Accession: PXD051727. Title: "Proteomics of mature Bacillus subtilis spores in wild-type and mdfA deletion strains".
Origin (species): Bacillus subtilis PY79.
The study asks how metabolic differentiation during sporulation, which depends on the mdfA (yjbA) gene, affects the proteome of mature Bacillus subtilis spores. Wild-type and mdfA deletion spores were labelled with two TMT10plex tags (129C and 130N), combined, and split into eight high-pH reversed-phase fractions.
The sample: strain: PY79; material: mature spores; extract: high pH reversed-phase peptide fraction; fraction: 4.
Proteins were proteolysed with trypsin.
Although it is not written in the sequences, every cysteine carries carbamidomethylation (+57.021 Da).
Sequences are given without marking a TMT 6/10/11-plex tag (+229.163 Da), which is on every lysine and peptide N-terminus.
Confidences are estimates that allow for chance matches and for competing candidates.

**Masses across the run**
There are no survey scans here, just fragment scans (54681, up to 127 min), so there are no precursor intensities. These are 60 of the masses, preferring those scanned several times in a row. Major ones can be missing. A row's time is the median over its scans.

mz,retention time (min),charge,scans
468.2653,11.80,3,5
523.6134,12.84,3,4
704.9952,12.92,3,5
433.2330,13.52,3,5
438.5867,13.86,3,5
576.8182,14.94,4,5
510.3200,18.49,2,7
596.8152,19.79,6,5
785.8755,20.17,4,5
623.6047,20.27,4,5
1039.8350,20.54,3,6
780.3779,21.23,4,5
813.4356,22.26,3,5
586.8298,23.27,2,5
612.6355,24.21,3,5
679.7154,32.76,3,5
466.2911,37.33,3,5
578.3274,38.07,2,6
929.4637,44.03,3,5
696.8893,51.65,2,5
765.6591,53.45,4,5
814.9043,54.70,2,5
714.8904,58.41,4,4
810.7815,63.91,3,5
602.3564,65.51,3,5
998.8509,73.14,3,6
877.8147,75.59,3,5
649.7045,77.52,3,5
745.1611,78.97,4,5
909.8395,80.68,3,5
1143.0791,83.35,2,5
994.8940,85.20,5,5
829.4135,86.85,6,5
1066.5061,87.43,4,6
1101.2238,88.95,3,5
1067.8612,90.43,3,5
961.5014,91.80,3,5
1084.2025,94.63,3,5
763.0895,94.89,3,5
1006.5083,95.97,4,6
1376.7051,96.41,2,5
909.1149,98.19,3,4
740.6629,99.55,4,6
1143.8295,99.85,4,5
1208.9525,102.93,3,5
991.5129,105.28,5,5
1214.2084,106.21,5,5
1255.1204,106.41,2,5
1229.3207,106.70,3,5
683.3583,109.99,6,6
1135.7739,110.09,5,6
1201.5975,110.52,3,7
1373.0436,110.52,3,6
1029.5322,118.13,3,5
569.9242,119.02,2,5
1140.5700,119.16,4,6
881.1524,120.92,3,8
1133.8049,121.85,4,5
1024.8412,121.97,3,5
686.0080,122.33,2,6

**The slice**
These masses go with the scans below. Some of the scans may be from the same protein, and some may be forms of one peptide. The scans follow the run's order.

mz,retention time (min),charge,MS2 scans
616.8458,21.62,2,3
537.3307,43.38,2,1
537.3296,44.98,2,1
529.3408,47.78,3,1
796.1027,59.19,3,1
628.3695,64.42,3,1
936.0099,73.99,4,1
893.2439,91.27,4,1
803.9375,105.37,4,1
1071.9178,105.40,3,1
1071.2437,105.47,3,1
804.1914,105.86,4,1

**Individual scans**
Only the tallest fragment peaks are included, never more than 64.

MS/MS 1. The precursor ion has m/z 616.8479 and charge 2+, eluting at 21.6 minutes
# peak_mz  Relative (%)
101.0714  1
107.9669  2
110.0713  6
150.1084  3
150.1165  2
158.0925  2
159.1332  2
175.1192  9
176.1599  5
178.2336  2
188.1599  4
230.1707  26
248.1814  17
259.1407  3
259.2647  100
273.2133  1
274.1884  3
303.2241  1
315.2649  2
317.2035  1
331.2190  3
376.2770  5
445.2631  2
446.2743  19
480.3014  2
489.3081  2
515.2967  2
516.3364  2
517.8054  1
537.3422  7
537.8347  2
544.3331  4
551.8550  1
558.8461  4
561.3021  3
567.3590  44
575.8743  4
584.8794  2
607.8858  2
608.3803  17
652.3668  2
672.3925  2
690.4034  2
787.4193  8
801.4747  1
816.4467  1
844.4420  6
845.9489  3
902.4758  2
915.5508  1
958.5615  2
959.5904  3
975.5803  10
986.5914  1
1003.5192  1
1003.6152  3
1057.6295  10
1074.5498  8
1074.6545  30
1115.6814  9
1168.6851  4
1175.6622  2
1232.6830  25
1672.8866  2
Possible identities: {"TGGVQN[Deamidated]GITR": "fairly confident, 85%"}
Source protein: Dihydroxy-acid dehydratase (ilvD, P51785)
Ions assigned:
  230.1707 intact tag
  1232.6830 precursor
  446.2743 y4
  175.1192 y1
  787.4193 b6
  844.4420 b7
  544.3331 b4
  259.1407 y2-NH3
  331.2190 b1
  561.3021 y5
  672.3925 b5
  445.2631 b3
  516.3364 a4
  158.0925 y1-NH3
  902.4758 y9
  816.4467 a7
  101.0714 imm Q
  303.2241 a1

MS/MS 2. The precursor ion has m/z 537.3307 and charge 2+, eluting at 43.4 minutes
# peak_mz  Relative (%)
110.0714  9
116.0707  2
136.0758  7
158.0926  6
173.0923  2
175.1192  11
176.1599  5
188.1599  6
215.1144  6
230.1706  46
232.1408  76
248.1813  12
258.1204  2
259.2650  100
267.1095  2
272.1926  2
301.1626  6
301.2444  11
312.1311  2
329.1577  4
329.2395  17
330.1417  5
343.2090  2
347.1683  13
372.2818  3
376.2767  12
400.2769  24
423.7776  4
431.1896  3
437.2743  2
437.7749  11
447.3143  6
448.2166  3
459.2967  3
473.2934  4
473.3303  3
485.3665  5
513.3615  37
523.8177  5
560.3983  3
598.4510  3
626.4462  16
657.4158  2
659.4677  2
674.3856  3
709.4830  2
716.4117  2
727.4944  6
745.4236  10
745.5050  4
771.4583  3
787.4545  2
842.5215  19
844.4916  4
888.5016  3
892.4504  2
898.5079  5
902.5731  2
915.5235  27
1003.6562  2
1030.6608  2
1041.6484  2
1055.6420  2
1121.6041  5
Possible identities: {"VALITDGR": "confident, 99%"}
Source protein: Dihydroxy-acid dehydratase (ilvD, P51785)
Ions assigned:
  232.1408 y2
  230.1706 intact tag
  513.3615 b3
  400.2769 b2
  842.5215 b6
  329.2395 b1
  626.4462 b4
  347.1683 y3
  301.2444 a1
  175.1192 y1
  745.4236 y7
  158.0926 y1-NH3
  727.4944 b5
  215.1144 y2-NH3
  330.1417 y3-NH3
  485.3665 a3
  329.1577 y3-H2O
  431.1896 y4-NH3
  372.2818 a2
  674.3856 y6
  598.4510 a4
  448.2166 y4
  709.4830 b5-H2O

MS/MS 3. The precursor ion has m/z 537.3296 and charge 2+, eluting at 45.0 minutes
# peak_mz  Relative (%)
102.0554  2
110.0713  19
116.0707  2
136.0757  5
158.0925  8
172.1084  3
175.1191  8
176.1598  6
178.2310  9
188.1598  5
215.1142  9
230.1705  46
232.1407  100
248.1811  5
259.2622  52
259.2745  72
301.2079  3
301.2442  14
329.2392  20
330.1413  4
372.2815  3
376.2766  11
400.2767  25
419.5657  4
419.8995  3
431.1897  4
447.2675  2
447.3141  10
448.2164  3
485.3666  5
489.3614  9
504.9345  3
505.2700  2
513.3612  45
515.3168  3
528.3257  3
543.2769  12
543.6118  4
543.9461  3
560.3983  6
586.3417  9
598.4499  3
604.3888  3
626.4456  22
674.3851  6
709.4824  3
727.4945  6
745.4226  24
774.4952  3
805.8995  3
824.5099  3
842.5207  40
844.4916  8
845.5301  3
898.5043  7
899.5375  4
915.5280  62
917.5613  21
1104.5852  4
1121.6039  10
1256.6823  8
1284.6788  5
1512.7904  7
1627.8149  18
Same precursor as scan 2, but 2 min later. Shared peaks include scan 2's b4, b5, b6, y1, y2, y4, y6 and y7.
Possible identities: {"VALITDGR": "confident, 99%"}
Source protein: Dihydroxy-acid dehydratase (ilvD, P51785)
Ions assigned:
  232.1407 y2
  230.1705 intact tag
  513.3612 b3
  842.5207 b6
  400.2767 b2
  745.4226 y7
  626.4456 b4
  329.2392 b1
  301.2442 a1
  215.1142 y2-NH3
  175.1191 y1
  158.0925 y1-NH3
  727.4945 b5
  674.3851 y6
  485.3666 a3
  899.5375 b7
  431.1897 y4-NH3
  330.1413 y3-NH3
  824.5099 b6-H2O
  372.2815 a2
  528.3257 precursor-H2O^2+
  598.4499 a4
  709.4824 b5-H2O
  448.2164 y4

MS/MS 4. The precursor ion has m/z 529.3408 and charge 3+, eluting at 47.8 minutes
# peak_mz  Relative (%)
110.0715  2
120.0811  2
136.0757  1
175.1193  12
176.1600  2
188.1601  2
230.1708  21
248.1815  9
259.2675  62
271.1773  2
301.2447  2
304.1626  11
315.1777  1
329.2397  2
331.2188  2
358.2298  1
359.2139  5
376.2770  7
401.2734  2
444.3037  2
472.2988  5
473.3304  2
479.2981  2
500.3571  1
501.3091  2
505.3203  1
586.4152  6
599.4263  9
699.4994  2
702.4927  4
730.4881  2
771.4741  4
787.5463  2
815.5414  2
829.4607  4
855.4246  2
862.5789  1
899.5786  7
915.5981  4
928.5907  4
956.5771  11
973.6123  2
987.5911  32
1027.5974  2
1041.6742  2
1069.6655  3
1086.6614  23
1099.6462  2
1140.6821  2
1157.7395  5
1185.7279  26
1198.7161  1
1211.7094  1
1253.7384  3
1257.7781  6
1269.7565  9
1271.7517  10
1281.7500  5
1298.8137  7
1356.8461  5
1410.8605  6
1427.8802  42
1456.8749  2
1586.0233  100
Possible identities: {"VKEGDVVIIR": "confident, 99%"}
Source protein: Dihydroxy-acid dehydratase (ilvD, P51785)
Ions assigned:
  987.5911 b5
  1185.7279 b7
  1086.6614 b6
  230.1708 intact tag
  175.1193 y1
  599.4263 y5
  1298.8137 b8
  1257.7781 y9
  1157.7395 a7
  771.4741 y7
  815.5414 b3
  271.1773 y2-NH3
  329.2397 b1
  787.5463 a3
  301.2447 a1
  500.3571 y4

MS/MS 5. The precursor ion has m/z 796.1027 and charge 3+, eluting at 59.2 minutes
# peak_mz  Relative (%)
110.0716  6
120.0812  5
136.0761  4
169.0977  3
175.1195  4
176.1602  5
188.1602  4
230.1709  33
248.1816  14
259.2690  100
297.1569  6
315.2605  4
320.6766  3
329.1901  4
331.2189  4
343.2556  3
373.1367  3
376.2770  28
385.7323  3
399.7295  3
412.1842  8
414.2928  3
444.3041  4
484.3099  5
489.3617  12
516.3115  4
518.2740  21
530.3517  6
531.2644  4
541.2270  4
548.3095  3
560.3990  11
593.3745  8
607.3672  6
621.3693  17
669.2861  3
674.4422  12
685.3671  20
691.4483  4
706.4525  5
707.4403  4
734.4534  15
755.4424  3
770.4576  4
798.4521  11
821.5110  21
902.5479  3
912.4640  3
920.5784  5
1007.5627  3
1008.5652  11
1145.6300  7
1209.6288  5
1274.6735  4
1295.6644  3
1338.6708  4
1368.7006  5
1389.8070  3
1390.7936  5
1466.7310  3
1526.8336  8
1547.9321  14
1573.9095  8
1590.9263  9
Possible identities: unknown

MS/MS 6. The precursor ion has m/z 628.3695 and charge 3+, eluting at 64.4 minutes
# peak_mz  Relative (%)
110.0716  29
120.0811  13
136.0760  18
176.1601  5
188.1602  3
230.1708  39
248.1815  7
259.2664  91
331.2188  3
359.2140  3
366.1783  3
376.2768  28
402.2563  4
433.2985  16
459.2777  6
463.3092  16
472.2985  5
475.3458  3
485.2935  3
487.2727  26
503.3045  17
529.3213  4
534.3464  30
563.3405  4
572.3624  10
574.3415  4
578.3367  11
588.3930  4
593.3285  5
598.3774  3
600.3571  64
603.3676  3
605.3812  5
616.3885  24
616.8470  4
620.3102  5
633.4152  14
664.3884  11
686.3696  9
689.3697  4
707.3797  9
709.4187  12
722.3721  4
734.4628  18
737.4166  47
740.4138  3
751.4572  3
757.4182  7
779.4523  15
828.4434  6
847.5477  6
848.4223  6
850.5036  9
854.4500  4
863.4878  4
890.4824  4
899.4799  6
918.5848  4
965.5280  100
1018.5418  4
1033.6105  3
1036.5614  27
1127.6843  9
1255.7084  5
Possible identities: {"EGALHLDALTVTGK": "confident, 99%"}
Source protein: Dihydroxy-acid dehydratase (ilvD, P51785)
Ions assigned:
  965.5280 b7
  600.3571 b4
  737.4166 b5
  230.1708 intact tag
  534.3464 y3
  110.0716 imm H
  376.2768 y1
  1036.5614 b8
  487.2727 b3
  616.3885 y4-NH3
  734.4628 y5
  433.2985 y2
  633.4152 y4
  709.4187 a5
  572.3624 a4
  850.5036 b6
  459.2777 a3
  847.5477 y6
  616.8470 b10-H2O^2+
  918.5848 y7
  359.2140 b1
  366.1783 internal-HLD
  331.2188 a1
  1033.6105 y8

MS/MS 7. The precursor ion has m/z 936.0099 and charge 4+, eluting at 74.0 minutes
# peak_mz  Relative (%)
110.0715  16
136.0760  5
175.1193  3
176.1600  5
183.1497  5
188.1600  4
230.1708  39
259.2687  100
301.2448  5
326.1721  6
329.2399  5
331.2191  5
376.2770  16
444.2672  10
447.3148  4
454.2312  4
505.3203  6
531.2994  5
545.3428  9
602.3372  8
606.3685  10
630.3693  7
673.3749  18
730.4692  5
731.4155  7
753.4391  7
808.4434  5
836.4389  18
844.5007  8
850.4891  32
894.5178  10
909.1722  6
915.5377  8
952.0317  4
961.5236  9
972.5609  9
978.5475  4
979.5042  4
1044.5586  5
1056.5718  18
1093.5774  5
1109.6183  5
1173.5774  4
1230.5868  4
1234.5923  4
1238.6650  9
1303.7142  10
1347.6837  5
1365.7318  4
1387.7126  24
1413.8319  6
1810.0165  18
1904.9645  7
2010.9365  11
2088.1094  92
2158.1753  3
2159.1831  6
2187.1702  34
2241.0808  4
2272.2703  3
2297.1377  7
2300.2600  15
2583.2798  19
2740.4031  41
Possible identities: {"TLGETIAGHEVKDYDVIHPLDQPFTEK at M+1": "confident, 99%"}
Source protein: Dihydroxy-acid dehydratase (ilvD, P51785)
Ions assigned:
  2088.1094 b15
  230.1708 intact tag
  2187.1702 b16
  850.4891 y5
  1810.0165 b13
  110.0715 imm H
  376.2770 y1
  2300.2600 b17
  1303.7142 y9
  606.3685 y3
  972.5609 b8
  1238.6650 b10
  961.5236 y6-NH3
  915.5377 b7
  844.5007 b6
  731.4155 b5
  753.4391 y4
  630.3693 b4
  2159.1831 a16
  326.1721 internal-PLD
  505.3203 y2
  136.0760 imm Y
  1109.6183 b9
  1044.5586 b15^2+
  331.2191 b1
  1093.5774 y7
  978.5475 y6
  454.2312 internal-PLDQ
  2272.2703 a17

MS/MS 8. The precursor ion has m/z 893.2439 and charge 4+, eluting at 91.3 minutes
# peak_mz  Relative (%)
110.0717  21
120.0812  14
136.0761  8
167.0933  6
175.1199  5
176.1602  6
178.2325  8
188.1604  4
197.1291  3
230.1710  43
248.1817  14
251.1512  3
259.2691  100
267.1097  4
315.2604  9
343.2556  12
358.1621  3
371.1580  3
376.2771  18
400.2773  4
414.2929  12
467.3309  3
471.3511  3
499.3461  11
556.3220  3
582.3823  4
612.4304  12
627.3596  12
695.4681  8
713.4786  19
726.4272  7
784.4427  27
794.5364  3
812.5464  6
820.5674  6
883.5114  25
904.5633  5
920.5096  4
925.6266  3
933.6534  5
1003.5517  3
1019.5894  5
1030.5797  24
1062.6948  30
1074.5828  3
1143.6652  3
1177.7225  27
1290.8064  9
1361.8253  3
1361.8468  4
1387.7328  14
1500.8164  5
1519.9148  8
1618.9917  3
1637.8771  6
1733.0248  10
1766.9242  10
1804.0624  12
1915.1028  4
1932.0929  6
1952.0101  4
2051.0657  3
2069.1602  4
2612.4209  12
Possible identities: {"LAPASDVFIEDLHEAGGVSAALN[Deamidated]ELSKK": "confident, 99%"}
Source protein: Dihydroxy-acid dehydratase (ilvD, P51785)
Ions assigned:
  230.1710 intact tag
  1062.6948 y5
  1177.7225 y6
  784.4427 b6
  883.5114 b7
  1030.5797 b8
  110.0717 imm H
  376.2771 y1
  1387.7328 b11
  120.0812 imm F
  414.2929 b2
  343.2556 b1
  1804.0624 y14
  1733.0248 y13
  1766.9242 b14
  1290.8064 y7
  315.2604 a1
  1519.9148 y10
  1637.8771 b13
  820.5674 y3
  1500.8164 b12
  933.6534 y4
  1915.1028 y15-H2O
  267.1097 internal-HE
  1952.0101 b17
  1361.8468 y8
  582.3823 b4
  251.1512 internal-LH
  1143.6652 b9
  358.1621 internal-IED
  467.3309 y4^2+
  2051.0657 b18
  371.1580 internal-PASD
  1618.9917 y11

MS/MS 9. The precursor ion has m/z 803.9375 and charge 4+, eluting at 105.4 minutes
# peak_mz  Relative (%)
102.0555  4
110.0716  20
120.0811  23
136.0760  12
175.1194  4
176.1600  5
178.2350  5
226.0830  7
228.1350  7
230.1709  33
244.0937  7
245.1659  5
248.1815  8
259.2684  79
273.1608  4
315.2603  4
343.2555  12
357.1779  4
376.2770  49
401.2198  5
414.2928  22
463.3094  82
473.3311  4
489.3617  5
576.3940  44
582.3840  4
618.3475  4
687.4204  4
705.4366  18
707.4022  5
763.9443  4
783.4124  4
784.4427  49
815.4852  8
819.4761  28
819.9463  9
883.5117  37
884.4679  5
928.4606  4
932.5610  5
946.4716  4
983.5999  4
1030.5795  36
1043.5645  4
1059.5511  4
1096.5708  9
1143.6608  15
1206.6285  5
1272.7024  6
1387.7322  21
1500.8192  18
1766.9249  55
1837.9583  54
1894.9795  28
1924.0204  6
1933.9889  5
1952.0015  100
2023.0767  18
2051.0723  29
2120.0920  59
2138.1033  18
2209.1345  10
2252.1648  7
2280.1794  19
Possible identities: {"LAPASDVFIEDLHEAGGVSAALNELSK at M+1": "confident, 99%"}
Source protein: Dihydroxy-acid dehydratase (ilvD, P51785)
Ions assigned:
  1952.0015 b17
  463.3094 y2
  2120.0920 b19-H2O
  1766.9249 b14
  1837.9583 b15
  784.4427 b6
  376.2770 y1
  576.3940 y3
  883.5117 b7
  1030.5795 b8
  230.1709 intact tag
  2051.0723 b18
  819.4761 y5
  1894.9795 b16
  120.0811 imm F
  414.2928 b2
  1387.7322 b11
  110.0716 imm H
  2280.1794 b21
  2138.1033 b19
  705.4366 y4
  1500.8192 b12
  2023.0767 a18
  1143.6608 b9
  343.2555 b1
  2209.1345 b20
  244.0937 internal-NE
  228.1350 internal-LN
  226.0830 internal-NE-H2O
  1272.7024 b10
  1933.9889 b17-H2O
  932.5610 y6
  102.0555 imm E
  357.1779 internal-LNE
  582.3840 b4
  687.4204 y4-H2O
  315.2603 a1

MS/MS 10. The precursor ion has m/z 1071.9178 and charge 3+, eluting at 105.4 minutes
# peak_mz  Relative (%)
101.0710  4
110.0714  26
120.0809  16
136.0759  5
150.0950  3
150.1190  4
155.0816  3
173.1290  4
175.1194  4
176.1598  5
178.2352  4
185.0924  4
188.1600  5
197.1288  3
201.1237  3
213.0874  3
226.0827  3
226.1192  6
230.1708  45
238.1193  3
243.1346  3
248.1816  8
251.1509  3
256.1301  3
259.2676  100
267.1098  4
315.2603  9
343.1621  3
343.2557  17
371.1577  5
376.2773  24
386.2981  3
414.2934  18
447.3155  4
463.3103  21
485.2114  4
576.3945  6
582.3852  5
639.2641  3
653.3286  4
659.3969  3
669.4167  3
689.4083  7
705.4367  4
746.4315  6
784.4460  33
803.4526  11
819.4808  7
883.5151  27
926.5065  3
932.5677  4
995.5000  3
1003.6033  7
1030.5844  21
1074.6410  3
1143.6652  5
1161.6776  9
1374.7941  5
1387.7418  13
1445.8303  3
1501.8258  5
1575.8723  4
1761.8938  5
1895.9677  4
Possible identities: {"LAPASDVFIEDLHEAGGVSAALNELSK at M+2": "confident, 99%"}
Source protein: Dihydroxy-acid dehydratase (ilvD, P51785)
Ions assigned:
  230.1708 intact tag
  784.4460 b6
  883.5151 b7
  110.0714 imm H
  376.2773 y1
  1030.5844 b8
  463.3103 y2
  414.2934 b2
  343.2557 b1
  120.0809 imm F
  1387.7418 b11
  1161.6776 y9
  315.2603 a1
  1003.6033 y7
  819.4808 y5
  576.3945 y3
  1143.6652 b9
  1374.7941 y12
  582.3852 b4
  371.1577 internal-PASD
  267.1098 internal-HE
  932.5677 y6
  173.1290 internal-LS-CO
  705.4367 y4
  201.1237 internal-LS
  386.2981 a2
  251.1509 internal-LH
  669.4167 b5
  1445.8303 y13
  1074.6410 y8
  238.1193 internal-PAS-H2O
  256.1301 internal-PAS
  243.1346 internal-IE

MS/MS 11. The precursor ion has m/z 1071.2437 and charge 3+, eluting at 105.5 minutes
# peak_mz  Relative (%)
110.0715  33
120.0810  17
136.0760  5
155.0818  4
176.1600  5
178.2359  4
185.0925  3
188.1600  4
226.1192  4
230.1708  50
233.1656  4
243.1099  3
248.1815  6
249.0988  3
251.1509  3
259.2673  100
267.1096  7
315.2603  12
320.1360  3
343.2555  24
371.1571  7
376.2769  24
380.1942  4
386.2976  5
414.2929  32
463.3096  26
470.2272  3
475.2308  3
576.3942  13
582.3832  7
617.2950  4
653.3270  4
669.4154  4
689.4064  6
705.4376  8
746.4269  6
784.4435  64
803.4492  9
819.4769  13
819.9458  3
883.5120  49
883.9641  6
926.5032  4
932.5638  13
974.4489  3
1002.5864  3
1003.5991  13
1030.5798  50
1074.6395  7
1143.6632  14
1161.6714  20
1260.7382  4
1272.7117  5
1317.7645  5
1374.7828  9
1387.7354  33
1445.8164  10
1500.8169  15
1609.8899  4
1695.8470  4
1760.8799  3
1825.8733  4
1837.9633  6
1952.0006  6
Relative to scan 8, this peptide measures about 358.24 Da lighter. Shared peaks include that scan's b6, b7, b8, b9, b11, b12, b17 and y1. Shifted by that mass: that scan's y6 to 819.4769 (y5 here), y7 to 932.5638 (y6 here), y8 to 1003.5991 (y7 here), y10 to 1161.6714 (y9 here), y11 to 1260.7382 (y10 here).
Possible identities: {"LAPASDVFIEDLHEAGGVSAALNELSK": "confident, 99%"}
Source protein: Dihydroxy-acid dehydratase (ilvD, P51785)
Ions assigned:
  784.4435 b6
  230.1708 intact tag
  1030.5798 b8
  883.5120 b7
  110.0715 imm H
  1387.7354 b11
  414.2929 b2
  463.3096 y2
  343.2555 b1
  376.2769 y1
  1161.6714 y9
  120.0810 imm F
  1500.8169 b12
  1143.6632 b9
  819.4769 y5
  576.3942 y3
  1003.5991 y7
  932.5638 y6
  315.2603 a1
  1445.8164 y13
  1374.7828 y12
  705.4376 y4
  1074.6395 y8
  371.1571 internal-PASD
  267.1096 internal-HE
  582.3832 b4
  1952.0006 b17
  883.9641 b14^2+
  1837.9633 b15
  1317.7645 y11
  386.2976 a2
  1272.7117 b10
  669.4154 b5
  617.2950 internal-PASDVF
  1260.7382 y10
  380.1942 internal-LHE
  251.1509 internal-LH
  249.0988 internal-HE-H2O
  1002.5864 a8
  470.2272 internal-PASDV

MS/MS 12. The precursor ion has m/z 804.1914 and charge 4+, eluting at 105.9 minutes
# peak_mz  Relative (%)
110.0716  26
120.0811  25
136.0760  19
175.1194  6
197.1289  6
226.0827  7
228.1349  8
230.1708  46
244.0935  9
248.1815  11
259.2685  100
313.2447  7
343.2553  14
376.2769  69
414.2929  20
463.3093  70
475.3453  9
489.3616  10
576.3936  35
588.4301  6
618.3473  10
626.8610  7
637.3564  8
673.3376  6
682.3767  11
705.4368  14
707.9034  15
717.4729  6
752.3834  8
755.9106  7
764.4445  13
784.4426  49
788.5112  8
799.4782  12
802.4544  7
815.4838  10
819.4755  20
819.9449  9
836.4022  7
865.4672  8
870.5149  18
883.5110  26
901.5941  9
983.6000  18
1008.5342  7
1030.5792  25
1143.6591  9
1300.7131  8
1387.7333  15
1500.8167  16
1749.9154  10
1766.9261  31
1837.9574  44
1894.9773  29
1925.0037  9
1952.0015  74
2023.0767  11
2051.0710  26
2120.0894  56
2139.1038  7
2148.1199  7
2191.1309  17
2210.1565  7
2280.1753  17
Possible identities: {"LAPASDVFIEDLHEAGGVSAALNELSK at M+2": "confident, 99%"}
Source protein: Dihydroxy-acid dehydratase (ilvD, P51785)
Ions assigned:
  1952.0015 b17
  463.3093 y2
  376.2769 y1
  2120.0894 b19-H2O
  784.4426 b6
  230.1708 intact tag
  1837.9574 b15
  576.3936 y3
  1766.9261 b14
  1894.9773 b16
  883.5110 b7
  2051.0710 b18
  110.0716 imm H
  1030.5792 b8
  120.0811 imm F
  819.4755 y5
  414.2929 b2
  2191.1309 b20-H2O
  2280.1753 b21
  1500.8167 b12
  1387.7333 b11
  343.2553 b1
  705.4368 y4
  2023.0767 a18
  1143.6591 b9
  244.0935 internal-NE
  228.1349 internal-LN
  226.0827 internal-NE-H2O
  802.4544 y5-NH3

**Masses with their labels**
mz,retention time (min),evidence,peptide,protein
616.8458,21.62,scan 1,TGGVQN[Deamidated]GITR,ilvD
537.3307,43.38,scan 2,VALITDGR,ilvD
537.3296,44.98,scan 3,VALITDGR,ilvD
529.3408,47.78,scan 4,VKEGDVVIIR,ilvD
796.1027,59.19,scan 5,unlabelled,-
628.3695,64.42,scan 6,EGALHLDALTVTGK,ilvD
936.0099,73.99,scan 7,TLGETIAGHEVKDYDVIHPLDQPFTEK at M+1,ilvD
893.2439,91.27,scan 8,LAPASDVFIEDLHEAGGVSAALN[Deamidated]ELSKK,ilvD
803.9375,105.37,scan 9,LAPASDVFIEDLHEAGGVSAALNELSK at M+1,ilvD
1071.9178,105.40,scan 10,LAPASDVFIEDLHEAGGVSAALNELSK at M+2,ilvD
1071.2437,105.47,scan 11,LAPASDVFIEDLHEAGGVSAALNELSK,ilvD
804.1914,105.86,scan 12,LAPASDVFIEDLHEAGGVSAALNELSK at M+2,ilvD

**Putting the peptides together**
- Scans 1, 2, 3, 4, 6, 7, 8, 9, 10, 11 and 12: 7 peptides of Dihydroxy-acid dehydratase (ilvD, P51785). These scans cover residues 307-375, 394-403, 426-435 and 464-471 of its 558 residues.